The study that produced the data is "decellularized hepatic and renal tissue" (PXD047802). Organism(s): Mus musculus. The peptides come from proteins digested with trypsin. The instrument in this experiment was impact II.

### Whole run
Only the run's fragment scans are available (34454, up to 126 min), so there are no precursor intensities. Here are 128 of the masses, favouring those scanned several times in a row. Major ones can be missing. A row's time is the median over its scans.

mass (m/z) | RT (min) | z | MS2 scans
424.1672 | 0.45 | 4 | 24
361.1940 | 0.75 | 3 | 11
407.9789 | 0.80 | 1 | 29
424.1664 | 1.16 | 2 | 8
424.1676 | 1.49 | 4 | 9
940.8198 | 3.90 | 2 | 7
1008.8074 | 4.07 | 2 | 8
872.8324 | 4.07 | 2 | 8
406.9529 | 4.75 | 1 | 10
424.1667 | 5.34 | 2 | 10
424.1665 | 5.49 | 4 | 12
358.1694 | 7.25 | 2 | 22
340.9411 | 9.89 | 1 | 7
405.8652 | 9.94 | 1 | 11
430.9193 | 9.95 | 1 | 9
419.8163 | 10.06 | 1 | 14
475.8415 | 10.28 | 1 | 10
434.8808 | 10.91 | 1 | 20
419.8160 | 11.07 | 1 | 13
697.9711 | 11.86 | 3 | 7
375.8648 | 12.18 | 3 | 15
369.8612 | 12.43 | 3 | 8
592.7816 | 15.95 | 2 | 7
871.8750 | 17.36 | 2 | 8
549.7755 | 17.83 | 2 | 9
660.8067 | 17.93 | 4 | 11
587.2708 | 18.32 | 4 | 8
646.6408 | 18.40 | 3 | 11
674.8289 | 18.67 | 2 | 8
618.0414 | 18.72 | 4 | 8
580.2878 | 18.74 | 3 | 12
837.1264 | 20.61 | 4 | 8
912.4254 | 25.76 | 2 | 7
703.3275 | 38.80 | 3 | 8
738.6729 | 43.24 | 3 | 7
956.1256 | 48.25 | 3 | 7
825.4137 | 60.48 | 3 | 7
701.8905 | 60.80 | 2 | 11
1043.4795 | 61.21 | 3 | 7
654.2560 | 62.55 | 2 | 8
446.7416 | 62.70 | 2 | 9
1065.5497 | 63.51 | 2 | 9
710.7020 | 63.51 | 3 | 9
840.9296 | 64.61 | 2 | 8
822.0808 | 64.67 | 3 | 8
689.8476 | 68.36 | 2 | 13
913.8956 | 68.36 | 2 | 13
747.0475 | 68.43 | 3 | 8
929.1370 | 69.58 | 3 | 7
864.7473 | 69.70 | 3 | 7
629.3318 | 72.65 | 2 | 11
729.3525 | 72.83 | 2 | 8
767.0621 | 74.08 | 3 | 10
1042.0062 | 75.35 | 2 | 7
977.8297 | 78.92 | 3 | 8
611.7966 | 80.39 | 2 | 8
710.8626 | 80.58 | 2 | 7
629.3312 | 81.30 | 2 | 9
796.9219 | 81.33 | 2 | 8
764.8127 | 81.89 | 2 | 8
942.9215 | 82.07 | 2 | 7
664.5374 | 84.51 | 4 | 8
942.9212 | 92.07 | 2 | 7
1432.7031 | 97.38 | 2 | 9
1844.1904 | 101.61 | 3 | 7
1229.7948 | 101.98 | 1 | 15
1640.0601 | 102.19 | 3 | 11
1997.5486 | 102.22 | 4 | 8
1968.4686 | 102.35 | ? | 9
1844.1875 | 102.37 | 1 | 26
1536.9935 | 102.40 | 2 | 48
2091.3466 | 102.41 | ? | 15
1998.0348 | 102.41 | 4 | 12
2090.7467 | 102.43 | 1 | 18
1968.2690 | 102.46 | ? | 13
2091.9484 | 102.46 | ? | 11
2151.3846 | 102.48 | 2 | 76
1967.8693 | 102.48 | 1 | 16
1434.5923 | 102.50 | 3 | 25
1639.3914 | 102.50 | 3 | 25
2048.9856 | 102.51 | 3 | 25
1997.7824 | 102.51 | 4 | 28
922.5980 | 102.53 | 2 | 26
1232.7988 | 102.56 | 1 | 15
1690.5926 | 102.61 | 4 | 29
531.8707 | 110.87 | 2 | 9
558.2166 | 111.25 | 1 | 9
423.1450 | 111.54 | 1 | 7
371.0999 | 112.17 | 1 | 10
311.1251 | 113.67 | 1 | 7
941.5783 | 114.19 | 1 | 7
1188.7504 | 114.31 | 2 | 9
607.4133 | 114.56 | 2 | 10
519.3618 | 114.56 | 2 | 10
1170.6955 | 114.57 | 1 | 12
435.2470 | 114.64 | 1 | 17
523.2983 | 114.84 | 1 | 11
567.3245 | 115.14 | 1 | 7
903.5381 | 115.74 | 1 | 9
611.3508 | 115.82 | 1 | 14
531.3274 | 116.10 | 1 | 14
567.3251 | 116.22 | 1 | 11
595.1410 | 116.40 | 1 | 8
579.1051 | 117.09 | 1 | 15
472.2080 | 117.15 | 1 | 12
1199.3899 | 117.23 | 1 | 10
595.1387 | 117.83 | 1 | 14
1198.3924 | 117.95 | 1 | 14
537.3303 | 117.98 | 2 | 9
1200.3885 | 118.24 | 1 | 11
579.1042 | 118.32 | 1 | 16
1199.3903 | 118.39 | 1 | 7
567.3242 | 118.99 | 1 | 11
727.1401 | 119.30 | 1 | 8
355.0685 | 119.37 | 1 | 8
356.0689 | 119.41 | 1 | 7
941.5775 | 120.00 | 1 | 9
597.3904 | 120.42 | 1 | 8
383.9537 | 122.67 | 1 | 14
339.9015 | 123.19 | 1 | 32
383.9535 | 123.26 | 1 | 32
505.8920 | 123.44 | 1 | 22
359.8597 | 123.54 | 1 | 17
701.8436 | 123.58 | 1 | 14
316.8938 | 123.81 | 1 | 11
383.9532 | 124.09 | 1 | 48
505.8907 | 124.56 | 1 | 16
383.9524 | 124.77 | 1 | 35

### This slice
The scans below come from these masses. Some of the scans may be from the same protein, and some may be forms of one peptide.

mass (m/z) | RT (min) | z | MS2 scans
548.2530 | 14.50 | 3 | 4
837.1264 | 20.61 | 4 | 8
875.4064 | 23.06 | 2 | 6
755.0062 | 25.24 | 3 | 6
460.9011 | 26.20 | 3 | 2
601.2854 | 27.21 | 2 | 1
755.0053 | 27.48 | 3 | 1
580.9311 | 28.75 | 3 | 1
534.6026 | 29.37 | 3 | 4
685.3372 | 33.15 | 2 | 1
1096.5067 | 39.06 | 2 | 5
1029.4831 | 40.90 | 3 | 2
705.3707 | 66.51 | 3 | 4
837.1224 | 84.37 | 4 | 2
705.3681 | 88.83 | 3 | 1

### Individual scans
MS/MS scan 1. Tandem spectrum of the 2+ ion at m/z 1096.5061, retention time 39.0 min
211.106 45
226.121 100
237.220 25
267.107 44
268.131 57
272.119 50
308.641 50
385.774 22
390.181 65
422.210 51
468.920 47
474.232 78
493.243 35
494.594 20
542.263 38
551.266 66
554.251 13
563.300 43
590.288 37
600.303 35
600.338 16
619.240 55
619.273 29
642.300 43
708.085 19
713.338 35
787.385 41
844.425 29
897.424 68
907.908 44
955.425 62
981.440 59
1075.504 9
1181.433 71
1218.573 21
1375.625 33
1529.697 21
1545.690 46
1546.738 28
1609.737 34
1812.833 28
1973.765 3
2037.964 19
Marked peaks:
474.232: y4
1375.625: y14
1545.690: y16 +P[Oxidation]G
1812.833: y19 +P[Oxidation]GP
955.425: y20++ +P
2037.964: y22 +AG
226.121: b3 +GPA
493.243: b6 +GPP[Oxidation]
268.131: internal GPP[Oxidation]
ID: GPAGPP[Oxidation]GPP[Oxidation]GASGSP[Oxidation]GLQGMP[Oxidation]GER
Match confidence: speculative, 25%
Other candidates: none
Protein: Collagen alpha-1(III) chain (Col3a1, P08121), if the peptide is right

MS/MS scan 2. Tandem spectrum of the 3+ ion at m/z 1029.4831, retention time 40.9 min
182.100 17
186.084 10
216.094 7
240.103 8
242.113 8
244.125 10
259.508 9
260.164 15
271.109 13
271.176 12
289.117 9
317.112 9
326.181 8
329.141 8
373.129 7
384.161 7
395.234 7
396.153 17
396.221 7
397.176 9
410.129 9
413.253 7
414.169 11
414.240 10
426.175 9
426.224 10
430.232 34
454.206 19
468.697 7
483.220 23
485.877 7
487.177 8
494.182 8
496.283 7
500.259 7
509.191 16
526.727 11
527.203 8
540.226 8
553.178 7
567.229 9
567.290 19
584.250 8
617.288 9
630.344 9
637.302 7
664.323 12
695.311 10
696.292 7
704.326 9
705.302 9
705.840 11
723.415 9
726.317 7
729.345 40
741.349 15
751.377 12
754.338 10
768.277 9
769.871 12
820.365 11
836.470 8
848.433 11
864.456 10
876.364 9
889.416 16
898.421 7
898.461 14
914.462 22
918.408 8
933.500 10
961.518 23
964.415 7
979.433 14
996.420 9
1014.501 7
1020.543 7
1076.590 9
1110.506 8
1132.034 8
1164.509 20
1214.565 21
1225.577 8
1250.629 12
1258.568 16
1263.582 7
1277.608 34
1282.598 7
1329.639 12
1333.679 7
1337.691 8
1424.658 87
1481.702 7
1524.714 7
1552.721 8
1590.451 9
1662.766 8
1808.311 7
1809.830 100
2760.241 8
Marked peaks:
260.164: y2 +P[Oxidation]K
430.232: y4 +P[Oxidation]G
729.345: y7 +P[Oxidation]GE
914.462: y9 +GK
1214.565: y12 +GEN
1424.658: y14 +PP[Oxidation]
1481.702: y15 +G
741.349: y15++
769.871: y16++ +G
1809.830: y19 +P[Oxidation]GT
317.112: b4
414.169: b5 +P
527.203: b6 +P[Oxidation]
979.433: b11
1164.509: b13 +QG
1277.608: b14 +I
1662.766: b19
704.326: y14-NH3++
396.153: b5-H2O
509.191: b6-H2O
289.117: a4
242.113: internal SGP
397.176: internal PP[Oxidation]GE
483.220: internal P[Oxidation]GTGGP
ID: GDSGPP[Oxidation]GPQGLQGIP[Oxidation]GTGGPP[Oxidation]GENGKP[Oxidation]GEP[Oxidation]GP[Oxidation]K
Match confidence: speculative, 35%
Other candidates: none
Protein: Collagen alpha-1(III) chain (Col3a1, P08121), if the peptide is right

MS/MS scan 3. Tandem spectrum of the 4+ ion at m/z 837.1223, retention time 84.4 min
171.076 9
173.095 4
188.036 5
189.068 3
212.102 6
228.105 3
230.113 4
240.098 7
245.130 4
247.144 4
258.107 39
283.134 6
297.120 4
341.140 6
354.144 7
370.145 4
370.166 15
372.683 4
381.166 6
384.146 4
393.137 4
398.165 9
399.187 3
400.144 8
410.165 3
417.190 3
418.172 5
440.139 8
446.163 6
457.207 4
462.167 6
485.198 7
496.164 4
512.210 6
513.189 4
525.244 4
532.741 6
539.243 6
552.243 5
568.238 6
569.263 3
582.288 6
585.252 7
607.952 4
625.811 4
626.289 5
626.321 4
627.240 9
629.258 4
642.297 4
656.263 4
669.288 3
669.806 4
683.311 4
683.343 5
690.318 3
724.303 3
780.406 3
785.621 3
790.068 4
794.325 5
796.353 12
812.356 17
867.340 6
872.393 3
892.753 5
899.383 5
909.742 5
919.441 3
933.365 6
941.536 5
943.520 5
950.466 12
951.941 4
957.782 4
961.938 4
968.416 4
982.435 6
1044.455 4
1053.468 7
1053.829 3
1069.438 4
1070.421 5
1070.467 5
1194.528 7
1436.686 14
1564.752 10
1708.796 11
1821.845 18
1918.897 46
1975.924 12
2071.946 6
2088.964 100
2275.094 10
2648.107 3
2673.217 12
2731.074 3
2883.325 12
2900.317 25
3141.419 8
Marked peaks:
173.095: y3++ +GP[Oxidation]R
683.343: y7
780.406: y8 +P
950.466: y10 +P[Oxidation]G
582.288: y12++ +GR
625.811: y13++ +S
1436.686: y15 +GE
1564.752: y16 +Q
1708.796: y18 +GS
1821.845: y19 +P[Oxidation]
607.952: y19+++
1918.897: y20 +P
1975.924: y21 +G
2088.964: y22 +P[Oxidation]
2673.217: y28
2900.317: y31 +P[Oxidation]GG
189.068: b2 +GM
446.163: b5 +P[Oxidation]GS
629.258: b14++
569.263: y6-NH3
2071.946: y22-NH3
2883.325: y31-NH3
418.172: a5
171.076: internal P[Oxidation]G
240.098: internal P[Oxidation]GS-H2O
258.107: internal P[Oxidation]GS
398.165: internal P[Oxidation]GGP[Oxidation]G
400.144: internal P[Oxidation]GND
485.198: internal P[Oxidation]GSP[Oxidation]GG
512.210: internal P[Oxidation]GGP[Oxidation]GN
ID: GMP[Oxidation]GSP[Oxidation]GGP[Oxidation]GNDGKP[Oxidation]GPP[Oxidation]GSQGESGRP[Oxidation]GPPGPSGP[Oxidation]R
Match confidence: speculative, 30%
Other candidates: GM[Oxidation]PGSP[Oxidation]GGP[Oxidation]GNDGKP[Oxidation]GPP[Oxidation]GSQGESGRP[Oxidation]GPP[Oxidation]GPSGPR - speculative, 5%
Too few site-determining ions to place the modification firmly.
Protein: Collagen alpha-1(III) chain (Col3a1, P08121), if the peptide is right

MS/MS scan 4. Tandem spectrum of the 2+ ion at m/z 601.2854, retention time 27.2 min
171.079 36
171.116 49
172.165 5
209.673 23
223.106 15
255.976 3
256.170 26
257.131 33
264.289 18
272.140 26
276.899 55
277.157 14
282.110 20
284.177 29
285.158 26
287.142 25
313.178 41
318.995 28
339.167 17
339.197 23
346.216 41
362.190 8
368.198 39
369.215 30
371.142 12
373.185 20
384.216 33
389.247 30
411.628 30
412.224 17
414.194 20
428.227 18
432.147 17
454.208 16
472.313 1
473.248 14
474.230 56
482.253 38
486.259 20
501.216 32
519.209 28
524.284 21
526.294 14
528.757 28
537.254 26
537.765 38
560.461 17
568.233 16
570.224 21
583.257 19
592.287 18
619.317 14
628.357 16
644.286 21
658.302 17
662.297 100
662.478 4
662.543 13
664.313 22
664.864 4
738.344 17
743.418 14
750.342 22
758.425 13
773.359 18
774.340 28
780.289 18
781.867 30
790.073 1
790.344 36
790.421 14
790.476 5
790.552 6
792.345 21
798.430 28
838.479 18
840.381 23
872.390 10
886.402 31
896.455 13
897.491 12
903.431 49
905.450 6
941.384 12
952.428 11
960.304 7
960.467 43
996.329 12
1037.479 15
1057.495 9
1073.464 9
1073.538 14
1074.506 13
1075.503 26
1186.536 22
Marked peaks:
474.230: y4
662.297: y6 +GM
790.344: y7 +Q
903.431: y8 +L
960.467: y9 +G
1057.495: y10 +P
412.224: b5
644.286: y6-H2O
886.402: y8-NH3
592.287: p-H2O++
ID: GSPGLQGMP[Oxidation]GER
Match confidence: tentative, 55%
Other candidates: none
Protein: Collagen alpha-1(III) chain (Col3a1, P08121), if the peptide is right

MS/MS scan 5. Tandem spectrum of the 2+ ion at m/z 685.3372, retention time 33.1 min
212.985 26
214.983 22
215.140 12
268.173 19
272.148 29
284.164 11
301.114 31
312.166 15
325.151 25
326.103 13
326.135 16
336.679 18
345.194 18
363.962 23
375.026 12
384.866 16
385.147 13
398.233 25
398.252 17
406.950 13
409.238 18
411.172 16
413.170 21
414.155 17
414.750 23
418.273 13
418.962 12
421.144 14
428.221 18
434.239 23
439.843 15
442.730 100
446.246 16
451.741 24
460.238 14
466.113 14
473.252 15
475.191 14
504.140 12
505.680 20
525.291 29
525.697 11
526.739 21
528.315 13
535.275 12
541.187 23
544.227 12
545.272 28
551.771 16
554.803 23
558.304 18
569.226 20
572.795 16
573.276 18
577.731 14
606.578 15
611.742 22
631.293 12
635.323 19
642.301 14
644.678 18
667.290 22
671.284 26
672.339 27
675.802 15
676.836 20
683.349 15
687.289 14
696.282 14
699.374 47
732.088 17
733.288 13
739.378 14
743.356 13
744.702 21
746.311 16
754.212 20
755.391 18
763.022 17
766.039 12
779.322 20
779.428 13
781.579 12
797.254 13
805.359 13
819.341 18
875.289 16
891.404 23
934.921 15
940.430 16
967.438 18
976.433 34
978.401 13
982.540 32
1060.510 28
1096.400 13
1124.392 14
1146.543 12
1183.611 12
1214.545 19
Marked peaks:
345.194: y3 +GP[Oxidation]R
699.374: y7
982.540: y10 +P[Oxidation]GL
1183.611: y13 +GGS
301.114: b4
676.836: p-NH3++
ID: GEGGSP[Oxidation]GLP[Oxidation]GIAGP[Oxidation]R
Match confidence: tentative, 40%
Other candidates: none
Protein: Collagen alpha-1(III) chain (Col3a1, P08121), if the peptide is right

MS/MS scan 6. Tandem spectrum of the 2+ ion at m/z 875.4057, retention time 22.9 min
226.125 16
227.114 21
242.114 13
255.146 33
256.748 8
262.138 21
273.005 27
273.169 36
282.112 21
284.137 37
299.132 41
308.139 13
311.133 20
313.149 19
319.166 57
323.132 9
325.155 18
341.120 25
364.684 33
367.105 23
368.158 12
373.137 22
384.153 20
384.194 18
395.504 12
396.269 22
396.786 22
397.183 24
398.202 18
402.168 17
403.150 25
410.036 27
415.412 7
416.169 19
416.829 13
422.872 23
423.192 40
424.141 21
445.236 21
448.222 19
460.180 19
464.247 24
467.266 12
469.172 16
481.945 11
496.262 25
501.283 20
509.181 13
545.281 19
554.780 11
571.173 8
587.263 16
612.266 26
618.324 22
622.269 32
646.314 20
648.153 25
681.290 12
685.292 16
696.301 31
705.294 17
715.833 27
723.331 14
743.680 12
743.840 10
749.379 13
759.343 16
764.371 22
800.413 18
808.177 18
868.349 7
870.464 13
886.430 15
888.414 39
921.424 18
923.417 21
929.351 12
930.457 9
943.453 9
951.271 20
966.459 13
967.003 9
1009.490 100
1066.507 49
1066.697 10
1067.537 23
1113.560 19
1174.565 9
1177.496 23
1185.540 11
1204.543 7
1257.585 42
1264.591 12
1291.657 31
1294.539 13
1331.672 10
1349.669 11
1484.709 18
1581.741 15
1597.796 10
Marked peaks:
262.138: y2 +DK
1009.490: y11
1066.507: y12 +G
646.314: y14++ +PQ
384.153: b4-H2O
ID: NGETGPQGPP[Oxidation]GPTGPAGDK
Match confidence: speculative, 30%
Other candidates: none
Protein: Collagen alpha-1(III) chain (Col3a1, P08121), if the peptide is right

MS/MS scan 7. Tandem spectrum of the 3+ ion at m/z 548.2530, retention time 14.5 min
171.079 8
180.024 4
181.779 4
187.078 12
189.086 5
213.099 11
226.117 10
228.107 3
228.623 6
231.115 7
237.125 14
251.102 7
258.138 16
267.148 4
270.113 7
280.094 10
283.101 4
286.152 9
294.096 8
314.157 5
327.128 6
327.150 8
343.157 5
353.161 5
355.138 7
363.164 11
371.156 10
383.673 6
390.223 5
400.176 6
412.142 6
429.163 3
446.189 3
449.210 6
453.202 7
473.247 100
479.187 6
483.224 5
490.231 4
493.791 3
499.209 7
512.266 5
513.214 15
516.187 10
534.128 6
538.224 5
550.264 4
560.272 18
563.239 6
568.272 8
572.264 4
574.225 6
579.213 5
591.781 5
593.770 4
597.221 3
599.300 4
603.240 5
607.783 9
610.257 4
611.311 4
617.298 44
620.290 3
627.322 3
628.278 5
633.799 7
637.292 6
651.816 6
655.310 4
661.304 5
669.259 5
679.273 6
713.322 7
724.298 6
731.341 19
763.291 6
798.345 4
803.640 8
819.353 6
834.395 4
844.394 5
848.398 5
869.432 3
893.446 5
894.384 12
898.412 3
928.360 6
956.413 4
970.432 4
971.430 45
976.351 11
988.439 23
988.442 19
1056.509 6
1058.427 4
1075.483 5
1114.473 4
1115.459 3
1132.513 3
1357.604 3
Marked peaks:
473.247: y4
237.125: y4++
560.272: y5 +S
617.298: y6 +G
731.341: y7 +N
988.442: y10 +P[Oxidation]GS
1075.483: y11 +S
1132.513: y12 +G
1357.604: y15 +GPA
343.157: b4
568.272: b7 +PAG
655.310: b8 +S
286.152: y2-NH3
599.300: y6-H2O
713.322: y7-H2O
970.432: y10-H2O
971.430: y10-NH3
1114.473: y12-H2O
1115.459: y12-NH3
550.264: b7-H2O
637.292: b8-H2O
894.384: b11-H2O
226.117: internal GPA
ID: GEVGPAGSP[Oxidation]GSNGSP[Oxidation]GQR
Match confidence: fair, 70%
Other candidates: none
Protein: Collagen alpha-1(III) chain (Col3a1, P08121), if the peptide is right

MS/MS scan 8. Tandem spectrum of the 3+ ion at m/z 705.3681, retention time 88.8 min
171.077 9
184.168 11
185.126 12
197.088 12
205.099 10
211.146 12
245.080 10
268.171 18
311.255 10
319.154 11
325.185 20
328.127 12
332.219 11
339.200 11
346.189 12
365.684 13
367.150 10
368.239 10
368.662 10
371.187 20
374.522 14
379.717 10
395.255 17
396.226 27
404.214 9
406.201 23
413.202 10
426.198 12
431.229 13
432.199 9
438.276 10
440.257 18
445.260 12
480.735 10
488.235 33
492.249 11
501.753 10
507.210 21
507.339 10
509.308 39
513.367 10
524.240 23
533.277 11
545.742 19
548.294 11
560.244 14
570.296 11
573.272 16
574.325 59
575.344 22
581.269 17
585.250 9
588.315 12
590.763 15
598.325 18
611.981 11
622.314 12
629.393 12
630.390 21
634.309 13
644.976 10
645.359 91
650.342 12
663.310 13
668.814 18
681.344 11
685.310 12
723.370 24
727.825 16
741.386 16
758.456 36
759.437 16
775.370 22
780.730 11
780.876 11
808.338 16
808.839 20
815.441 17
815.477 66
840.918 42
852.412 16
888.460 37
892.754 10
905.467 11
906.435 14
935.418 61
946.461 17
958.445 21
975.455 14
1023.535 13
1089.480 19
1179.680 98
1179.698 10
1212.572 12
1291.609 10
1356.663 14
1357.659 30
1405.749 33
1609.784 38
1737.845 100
Marked peaks:
574.325: y6
645.359: y7 +A
758.456: y8 +I
815.477: y9 +G
1179.680: y13
524.240: b6
581.269: b7 +G
935.418: b11
1089.480: b13 +PG
1356.663: b16 +PLG
507.210: b6-NH3
325.185: internal GPLG
509.308: internal PLGIAG
ID: GPP[Oxidation]GAQGPP[Oxidation]GSPGPLGIAGLTGAR
Match confidence: speculative, 25%
Other candidates: GP[Oxidation]PGAQGPP[Oxidation]GSPGPLGIAGLTGAR - speculative, 10%
Too few site-determining ions to place the modification firmly.
Protein: Collagen alpha-1(III) chain (Col3a1, P08121), if the peptide is right

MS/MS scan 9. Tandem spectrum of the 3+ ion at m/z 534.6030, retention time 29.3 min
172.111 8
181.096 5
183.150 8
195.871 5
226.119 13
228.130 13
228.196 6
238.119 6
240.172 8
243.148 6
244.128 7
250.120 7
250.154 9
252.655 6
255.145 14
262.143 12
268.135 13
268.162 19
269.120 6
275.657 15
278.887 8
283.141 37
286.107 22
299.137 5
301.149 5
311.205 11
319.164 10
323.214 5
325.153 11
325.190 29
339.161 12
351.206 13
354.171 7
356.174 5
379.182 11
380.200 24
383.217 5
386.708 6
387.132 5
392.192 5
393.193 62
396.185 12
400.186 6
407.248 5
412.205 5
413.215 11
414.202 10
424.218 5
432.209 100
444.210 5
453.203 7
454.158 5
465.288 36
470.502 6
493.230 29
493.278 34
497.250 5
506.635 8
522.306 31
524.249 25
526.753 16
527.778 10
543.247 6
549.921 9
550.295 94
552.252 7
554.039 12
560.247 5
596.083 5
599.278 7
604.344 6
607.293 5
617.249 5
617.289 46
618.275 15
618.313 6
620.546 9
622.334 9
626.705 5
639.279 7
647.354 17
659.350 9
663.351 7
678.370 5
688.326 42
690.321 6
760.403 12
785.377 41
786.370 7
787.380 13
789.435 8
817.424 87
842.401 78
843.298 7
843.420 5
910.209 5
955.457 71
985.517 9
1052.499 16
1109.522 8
Marked peaks:
262.143: y2 +DK
319.164: y3 +G
432.209: y4 +P[Oxidation]
617.289: y6 +GQ
688.326: y7 +A
785.377: y8 +P
393.193: y8++
842.401: y9 +G
955.457: y10 +P[Oxidation]
1052.499: y11 +P
526.753: y11++
1109.522: y12 +G
226.119: b3 +GPA
283.141: b4 +G
380.200: b5 +P
493.278: b6 +I
550.295: b7 +G
647.354: b8 +P
760.403: b9 +P[Oxidation]
817.424: b10 +G
985.517: b12 +PA
244.128: y2-H2O
301.149: y3-H2O
414.202: y4-H2O
543.247: y5-NH3
599.278: y6-H2O
255.145: a4
522.306: a7
299.137: internal GQP[Oxidation]
325.153: internal GPP[Oxidation]G
325.190: internal GPIG
524.249: internal P[Oxidation]GPAGQ
ID: GPAGPIGPP[Oxidation]GPAGQP[Oxidation]GDK
Match confidence: good, 90%
Other candidates: none
Protein: Collagen alpha-1(III) chain (Col3a1, P08121)

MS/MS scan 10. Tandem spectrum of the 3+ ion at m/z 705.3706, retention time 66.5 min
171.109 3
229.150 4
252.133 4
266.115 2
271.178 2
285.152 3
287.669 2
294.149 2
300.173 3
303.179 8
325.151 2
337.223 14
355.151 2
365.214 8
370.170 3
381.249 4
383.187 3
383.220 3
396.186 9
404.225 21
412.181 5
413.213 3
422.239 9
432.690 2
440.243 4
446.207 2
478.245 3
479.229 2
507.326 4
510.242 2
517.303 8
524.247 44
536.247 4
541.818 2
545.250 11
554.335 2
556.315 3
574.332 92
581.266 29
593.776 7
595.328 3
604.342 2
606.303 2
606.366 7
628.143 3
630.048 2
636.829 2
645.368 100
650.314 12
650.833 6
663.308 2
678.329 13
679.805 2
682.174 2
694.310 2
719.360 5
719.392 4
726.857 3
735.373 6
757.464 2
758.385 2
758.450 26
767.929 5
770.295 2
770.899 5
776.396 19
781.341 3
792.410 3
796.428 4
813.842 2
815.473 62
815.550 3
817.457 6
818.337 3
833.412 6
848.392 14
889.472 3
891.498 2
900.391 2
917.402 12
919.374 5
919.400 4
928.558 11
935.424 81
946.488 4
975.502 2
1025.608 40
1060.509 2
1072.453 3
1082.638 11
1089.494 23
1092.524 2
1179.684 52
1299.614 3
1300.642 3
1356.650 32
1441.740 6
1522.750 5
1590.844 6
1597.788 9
Marked peaks:
303.179: y3 +GAR
404.225: y4 +T
517.303: y5 +L
574.332: y6 +G
287.669: y6++
645.368: y7 +A
758.450: y8 +I
815.473: y9 +G
928.558: y10 +L
1025.608: y11 +P
1082.638: y12 +G
541.818: y12++
1179.684: y13 +P
1590.844: y18
325.151: b4
396.186: b5 +A
524.247: b6 +Q
581.266: b7 +G
678.329: b8 +P
848.392: b10 +P[Oxidation]G
935.424: b11 +S
1089.494: b13 +PG
1299.614: b15 +PL
1356.650: b16 +G
1597.788: b19 +IAG
556.315: y6-H2O
917.402: b11-H2O
1072.453: b13-NH3
1522.750: b18-H2O
252.133: internal PGP
370.170: internal P[Oxidation]GAQ
381.249: internal PLGI
412.181: internal P[Oxidation]GSPG
422.239: internal PGPLG
ID: GPP[Oxidation]GAQGPP[Oxidation]GSPGPLGIAGLTGAR
Match confidence: tentative, 60%
Other candidates: GPP[Oxidation]GAQGP[Oxidation]PGSPGPLGIAGLTGAR - speculative, 10%
Too few site-determining ions to place the modification firmly.
Protein: Collagen alpha-1(III) chain (Col3a1, P08121), if the peptide is right

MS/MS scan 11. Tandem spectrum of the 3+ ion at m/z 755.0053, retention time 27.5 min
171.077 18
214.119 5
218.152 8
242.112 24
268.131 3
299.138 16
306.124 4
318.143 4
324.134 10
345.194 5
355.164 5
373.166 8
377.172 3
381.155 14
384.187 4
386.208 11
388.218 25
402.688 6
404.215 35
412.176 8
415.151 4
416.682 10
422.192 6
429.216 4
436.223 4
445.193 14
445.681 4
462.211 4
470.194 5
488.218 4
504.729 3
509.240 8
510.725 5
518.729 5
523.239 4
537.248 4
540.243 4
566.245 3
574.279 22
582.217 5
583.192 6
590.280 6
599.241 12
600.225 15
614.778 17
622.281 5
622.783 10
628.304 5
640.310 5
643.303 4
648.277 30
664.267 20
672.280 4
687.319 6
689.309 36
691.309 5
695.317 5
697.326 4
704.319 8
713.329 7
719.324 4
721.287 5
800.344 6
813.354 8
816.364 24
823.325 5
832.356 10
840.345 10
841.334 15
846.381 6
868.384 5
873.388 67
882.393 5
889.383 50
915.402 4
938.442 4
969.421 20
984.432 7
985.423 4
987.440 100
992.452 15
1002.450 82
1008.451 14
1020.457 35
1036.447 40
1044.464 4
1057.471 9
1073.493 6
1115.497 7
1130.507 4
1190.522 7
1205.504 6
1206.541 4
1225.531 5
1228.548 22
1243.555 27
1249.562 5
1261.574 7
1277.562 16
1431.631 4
Marked peaks: nothing assigned
ID: no peptide assigned

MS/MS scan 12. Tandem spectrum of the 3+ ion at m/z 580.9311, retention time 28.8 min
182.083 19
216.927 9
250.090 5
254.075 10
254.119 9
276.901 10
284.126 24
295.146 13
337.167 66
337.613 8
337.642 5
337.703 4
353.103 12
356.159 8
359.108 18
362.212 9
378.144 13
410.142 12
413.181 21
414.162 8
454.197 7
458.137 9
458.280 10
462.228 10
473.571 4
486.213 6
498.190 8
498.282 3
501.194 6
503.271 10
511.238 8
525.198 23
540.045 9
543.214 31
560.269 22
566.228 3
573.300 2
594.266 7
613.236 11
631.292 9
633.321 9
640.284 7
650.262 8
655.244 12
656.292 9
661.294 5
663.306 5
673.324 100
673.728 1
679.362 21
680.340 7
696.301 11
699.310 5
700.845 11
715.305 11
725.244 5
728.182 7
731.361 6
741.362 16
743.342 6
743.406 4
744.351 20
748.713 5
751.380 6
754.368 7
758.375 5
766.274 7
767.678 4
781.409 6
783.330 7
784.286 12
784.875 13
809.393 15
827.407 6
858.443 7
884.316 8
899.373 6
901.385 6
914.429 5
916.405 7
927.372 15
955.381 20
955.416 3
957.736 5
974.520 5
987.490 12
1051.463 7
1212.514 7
Marked peaks:
560.269: y6
673.324: y7 +P[Oxidation]
337.167: y7++
741.362: y16++
784.875: y17++ +S
414.162: b5
543.214: b6 +E
955.381: b11
656.292: y7-NH3
525.198: b6-H2O
284.126: internal PGE
356.159: internal P[Oxidation]GAN
413.181: internal P[Oxidation]GANG
454.197: internal PGEP[Oxidation]G
ID: DGSPGEP[Oxidation]GANGLP[Oxidation]GAAGER
Match confidence: speculative, 35%
Other candidates: none
Protein: Collagen alpha-1(III) chain (Col3a1, P08121), if the peptide is right

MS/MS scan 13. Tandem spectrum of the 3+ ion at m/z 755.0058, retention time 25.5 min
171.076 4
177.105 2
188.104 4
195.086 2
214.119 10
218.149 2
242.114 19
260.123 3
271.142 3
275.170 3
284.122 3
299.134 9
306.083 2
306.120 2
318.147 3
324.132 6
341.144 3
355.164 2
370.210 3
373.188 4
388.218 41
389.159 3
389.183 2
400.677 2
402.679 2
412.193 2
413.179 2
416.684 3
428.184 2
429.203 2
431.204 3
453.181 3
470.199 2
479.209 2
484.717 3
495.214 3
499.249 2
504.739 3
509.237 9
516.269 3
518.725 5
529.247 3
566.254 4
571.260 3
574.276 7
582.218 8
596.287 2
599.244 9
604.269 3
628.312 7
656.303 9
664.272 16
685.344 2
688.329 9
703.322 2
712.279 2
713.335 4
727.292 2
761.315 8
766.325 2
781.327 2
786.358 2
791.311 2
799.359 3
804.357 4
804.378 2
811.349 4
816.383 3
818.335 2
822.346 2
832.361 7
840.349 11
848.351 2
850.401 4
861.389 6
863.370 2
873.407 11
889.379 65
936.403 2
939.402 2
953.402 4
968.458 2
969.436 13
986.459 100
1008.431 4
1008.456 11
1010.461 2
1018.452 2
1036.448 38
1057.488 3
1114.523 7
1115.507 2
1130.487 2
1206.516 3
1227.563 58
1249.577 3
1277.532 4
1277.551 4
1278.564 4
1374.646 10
Marked peaks:
218.149: y2 +AK
275.170: y3 +G
388.218: y4 +P[Oxidation]
574.276: y6 +GE
688.329: y7 +N
816.383: y8 +Q
873.407: y9 +G
986.459: y10 +P[Oxidation]
1057.488: y11 +A
529.247: y11++
1114.523: y12 +G
1227.563: y13 +P[Oxidation]
1374.646: y14 +F
324.132: b3 +GEH
664.272: b7
761.315: b8 +P
832.361: b9 +A
416.684: b9++
889.379: b10 +G
1036.448: b11 +F
518.725: b11++
1206.516: b13 +P[Oxidation]G
1277.551: b14 +A
370.210: y4-H2O
499.249: y5-H2O
799.359: y8-NH3
968.458: y10-H2O
969.436: y10-NH3
484.717: y10-H2O++
306.120: b3-H2O
1018.452: b11-H2O
566.254: b12-H2O++
804.357: a9
861.389: a10
1008.456: a11
171.076: internal GP[Oxidation]
195.086: internal HG
242.114: internal P[Oxidation]GA
284.122: internal GP[Oxidation]P[Oxidation]
299.134: internal P[Oxidation]GQ
318.147: internal GFP[Oxidation]
341.144: internal GP[Oxidation]P[Oxidation]G
373.188: internal PAGF
389.183: internal AGFP[Oxidation]
413.179: internal P[Oxidation]GQN
470.199: internal P[Oxidation]GQNG
509.237: internal P[Oxidation]P[Oxidation]GPAG
599.244: internal P[Oxidation]GQNGE
1278.564: b14 M+1
ID: GEHGP[Oxidation]P[Oxidation]GPAGFP[Oxidation]GAP[Oxidation]GQNGEP[Oxidation]GAK
Match confidence: fair, 70%
Other candidates: none
Protein: Collagen alpha-1(III) chain (Col3a1, P08121), if the peptide is right

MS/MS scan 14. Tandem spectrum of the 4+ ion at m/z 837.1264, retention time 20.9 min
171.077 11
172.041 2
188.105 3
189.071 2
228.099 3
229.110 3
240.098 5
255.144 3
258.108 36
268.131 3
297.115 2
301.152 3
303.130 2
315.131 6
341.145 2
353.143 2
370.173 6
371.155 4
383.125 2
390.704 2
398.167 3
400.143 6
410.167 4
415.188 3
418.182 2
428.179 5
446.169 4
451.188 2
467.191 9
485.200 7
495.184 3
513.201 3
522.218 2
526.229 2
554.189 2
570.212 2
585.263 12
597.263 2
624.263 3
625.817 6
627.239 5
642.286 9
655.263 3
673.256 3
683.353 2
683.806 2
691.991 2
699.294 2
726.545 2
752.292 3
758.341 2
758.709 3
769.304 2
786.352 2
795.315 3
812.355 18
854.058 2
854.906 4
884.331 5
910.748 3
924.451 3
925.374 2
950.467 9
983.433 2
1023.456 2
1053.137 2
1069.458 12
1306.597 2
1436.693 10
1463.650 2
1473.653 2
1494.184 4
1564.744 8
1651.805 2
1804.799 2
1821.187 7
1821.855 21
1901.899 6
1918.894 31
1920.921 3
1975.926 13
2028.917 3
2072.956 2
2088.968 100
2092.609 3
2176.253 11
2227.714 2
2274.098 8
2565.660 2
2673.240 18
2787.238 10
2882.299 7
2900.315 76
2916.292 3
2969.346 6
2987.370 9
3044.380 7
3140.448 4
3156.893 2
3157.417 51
Marked peaks:
683.353: y7
390.704: y8++ +P
950.467: y10 +P[Oxidation]G
625.817: y13++ +SGR
1436.693: y15 +GE
1564.744: y16 +Q
1651.805: y17 +S
854.906: y18++ +G
1821.855: y19 +P[Oxidation]
1918.894: y20 +P
1975.926: y21 +G
2088.968: y22 +P[Oxidation]
2274.098: y24 +GK
758.709: y24+++
854.058: y27+++ +GND
2673.240: y28 +P[Oxidation]
910.748: y29+++ +G
2787.238: y30 +G
2900.315: y31 +P[Oxidation]
2987.370: y32 +S
1494.184: y32++
3044.380: y33 +G
3157.417: y34 +P[Oxidation]
1053.137: y34+++
189.071: b2 +GM
446.169: b5 +P[Oxidation]GS
673.256: b8 +P[Oxidation]GG
255.144: y2-NH3
1804.799: y19-NH3
1901.899: y20-NH3
2882.299: y31-H2O
2969.346: y32-H2O
3140.448: y34-NH3
655.263: b8-H2O
171.077: internal P[Oxidation]G
228.099: internal P[Oxidation]GG
240.098: internal P[Oxidation]GS-H2O
258.108: internal P[Oxidation]GS
268.131: internal P[Oxidation]GP
301.152: internal DGK
315.131: internal QGE
341.145: internal P[Oxidation]GGP[Oxidation]
371.155: internal P[Oxidation]GSP[Oxidation]
398.167: internal P[Oxidation]GGP[Oxidation]G
428.179: internal P[Oxidation]GSP[Oxidation]G
485.200: internal P[Oxidation]GSP[Oxidation]GG
585.263: internal P[Oxidation]GNDGK
ID: GMP[Oxidation]GSP[Oxidation]GGP[Oxidation]GNDGKP[Oxidation]GPP[Oxidation]GSQGESGRP[Oxidation]GPP[Oxidation]GPSGPR
Match confidence: fair, 75%
Other candidates: none
Protein: Collagen alpha-1(III) chain (Col3a1, P08121), if the peptide is right

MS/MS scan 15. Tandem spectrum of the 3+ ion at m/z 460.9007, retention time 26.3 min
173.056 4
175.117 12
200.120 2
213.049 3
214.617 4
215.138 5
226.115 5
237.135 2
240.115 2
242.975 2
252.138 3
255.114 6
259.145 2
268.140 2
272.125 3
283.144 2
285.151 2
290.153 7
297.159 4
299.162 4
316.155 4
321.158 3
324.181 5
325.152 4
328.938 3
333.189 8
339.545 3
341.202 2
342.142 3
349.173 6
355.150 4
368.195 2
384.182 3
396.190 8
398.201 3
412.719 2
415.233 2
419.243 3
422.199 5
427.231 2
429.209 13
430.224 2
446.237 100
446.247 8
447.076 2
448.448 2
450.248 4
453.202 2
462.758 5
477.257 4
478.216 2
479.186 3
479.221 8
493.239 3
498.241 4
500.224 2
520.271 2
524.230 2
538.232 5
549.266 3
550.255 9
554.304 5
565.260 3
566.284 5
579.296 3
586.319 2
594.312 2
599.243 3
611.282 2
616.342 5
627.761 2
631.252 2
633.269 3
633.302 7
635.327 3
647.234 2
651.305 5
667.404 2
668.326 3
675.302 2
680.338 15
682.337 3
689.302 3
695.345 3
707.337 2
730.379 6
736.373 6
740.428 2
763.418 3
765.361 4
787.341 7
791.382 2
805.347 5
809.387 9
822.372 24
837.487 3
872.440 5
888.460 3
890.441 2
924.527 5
Marked peaks:
175.117: y1 +R
333.189: y3 +GT
446.237: y4 +P[Oxidation]
616.342: y6 +GI
730.379: y7 +N
888.460: y9 +GT
325.152: b4
422.199: b5 +P
493.239: b6 +A
550.255: b7 +G
651.305: b8 +T
765.361: b9 +N
822.372: b10 +G
259.145: y2-NH3
429.209: y4-NH3
214.617: y4-H2O++
520.271: y11-NH3++
633.302: b8-H2O
805.347: b10-NH3
272.125: internal P[Oxidation]GT
398.201: internal NGIP[Oxidation]
ID: GPP[Oxidation]GPAGTNGIP[Oxidation]GTR
Match confidence: fair, 70%
Other candidates: none
Protein: Collagen alpha-1(III) chain (Col3a1, P08121), if the peptide is right

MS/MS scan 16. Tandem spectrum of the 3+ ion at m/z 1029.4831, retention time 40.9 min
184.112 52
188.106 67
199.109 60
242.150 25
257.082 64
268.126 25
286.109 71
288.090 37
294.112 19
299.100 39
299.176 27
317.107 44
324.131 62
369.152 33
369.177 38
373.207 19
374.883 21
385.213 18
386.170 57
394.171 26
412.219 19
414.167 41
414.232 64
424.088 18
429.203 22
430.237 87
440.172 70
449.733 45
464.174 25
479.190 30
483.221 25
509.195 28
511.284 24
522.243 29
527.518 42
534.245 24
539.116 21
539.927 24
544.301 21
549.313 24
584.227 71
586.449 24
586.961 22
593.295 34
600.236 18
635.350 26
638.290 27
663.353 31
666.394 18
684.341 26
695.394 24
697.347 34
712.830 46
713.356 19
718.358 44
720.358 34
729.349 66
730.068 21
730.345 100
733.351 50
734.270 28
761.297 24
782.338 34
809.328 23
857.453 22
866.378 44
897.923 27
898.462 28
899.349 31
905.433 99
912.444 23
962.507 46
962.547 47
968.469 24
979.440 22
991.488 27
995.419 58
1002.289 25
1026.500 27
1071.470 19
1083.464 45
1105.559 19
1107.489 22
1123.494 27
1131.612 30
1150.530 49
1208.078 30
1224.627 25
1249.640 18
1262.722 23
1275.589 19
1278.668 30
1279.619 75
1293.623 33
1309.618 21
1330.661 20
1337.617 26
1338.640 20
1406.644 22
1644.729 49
Marked peaks:
414.232: y4
713.356: y7 +P[Oxidation]GE
898.462: y9 +GK
449.733: y9++
712.830: y14++
905.433: y19++
317.107: b4
414.167: b5 +P
584.227: b7 +P[Oxidation]G
809.328: b9 +PQ
866.378: b10 +G
979.440: b11 +L
1107.489: b12 +Q
199.109: y4-NH3++
412.219: y8-H2O++
1293.623: y13-H2O
1406.644: y14-H2O
299.100: b4-H2O
509.195: b6-H2O
1644.729: b19-H2O
268.126: internal GPP[Oxidation]
429.203: internal ENGK
ID: GDSGPP[Oxidation]GPQGLQGIP[Oxidation]GTGGP[Oxidation]P[Oxidation]GENGKP[Oxidation]GEP[Oxidation]GPK
Match confidence: speculative, 25%
Other candidates: GDSGPP[Oxidation]GPQGLQGIP[Oxidation]GTGGP[Oxidation]P[Oxidation]GENGKP[Oxidation]GEPGP[Oxidation]K - speculative, 10%
Too few site-determining ions to place the modification firmly.
Protein: Collagen alpha-1(III) chain (Col3a1, P08121), if the peptide is right

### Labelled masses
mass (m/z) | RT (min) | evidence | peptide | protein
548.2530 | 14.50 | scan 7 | GEVGPAGSP[Oxidation]GSNGSP[Oxidation]GQR (uncertain) | Col3a1, if the peptide is right
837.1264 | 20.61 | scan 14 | GMP[Oxidation]GSP[Oxidation]GGP[Oxidation]GNDGKP[Oxidation]GPP[Oxidation]GSQGESGRP[Oxidation]GPP[Oxidation]GPSGPR (uncertain) | Col3a1, if the peptide is right
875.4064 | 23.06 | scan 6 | NGETGPQGPP[Oxidation]GPTGPAGDK (only a guess) | Col3a1, if the peptide is right
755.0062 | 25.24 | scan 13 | GEHGP[Oxidation]P[Oxidation]GPAGFP[Oxidation]GAP[Oxidation]GQNGEP[Oxidation]GAK (uncertain) | Col3a1, if the peptide is right
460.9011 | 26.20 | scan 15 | GPP[Oxidation]GPAGTNGIP[Oxidation]GTR (uncertain) | Col3a1, if the peptide is right
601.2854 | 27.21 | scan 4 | GSPGLQGMP[Oxidation]GER (uncertain) | Col3a1, if the peptide is right
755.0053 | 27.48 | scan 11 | not assigned | -
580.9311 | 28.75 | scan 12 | DGSPGEP[Oxidation]GANGLP[Oxidation]GAAGER (only a guess) | Col3a1, if the peptide is right
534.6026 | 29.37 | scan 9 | GPAGPIGPP[Oxidation]GPAGQP[Oxidation]GDK | Col3a1
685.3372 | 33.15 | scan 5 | GEGGSP[Oxidation]GLP[Oxidation]GIAGP[Oxidation]R (only a guess) | Col3a1, if the peptide is right
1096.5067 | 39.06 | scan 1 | GPAGPP[Oxidation]GPP[Oxidation]GASGSP[Oxidation]GLQGMP[Oxidation]GER (only a guess) | Col3a1, if the peptide is right
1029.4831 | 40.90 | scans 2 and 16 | GDSGPP[Oxidation]GPQGLQGIP[Oxidation]GTGGPP[Oxidation]GENGKP[Oxidation]GEP[Oxidation]GP[Oxidation]K (only a guess) | Col3a1, if the peptide is right
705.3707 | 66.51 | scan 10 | GPP[Oxidation]GAQGPP[Oxidation]GSPGPLGIAGLTGAR (uncertain) | Col3a1, if the peptide is right
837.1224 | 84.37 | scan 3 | GMP[Oxidation]GSP[Oxidation]GGP[Oxidation]GNDGKP[Oxidation]GPP[Oxidation]GSQGESGRP[Oxidation]GPPGPSGP[Oxidation]R (only a guess) | Col3a1, if the peptide is right
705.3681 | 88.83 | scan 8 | GPP[Oxidation]GAQGPP[Oxidation]GSPGPLGIAGLTGAR (only a guess) | Col3a1, if the peptide is right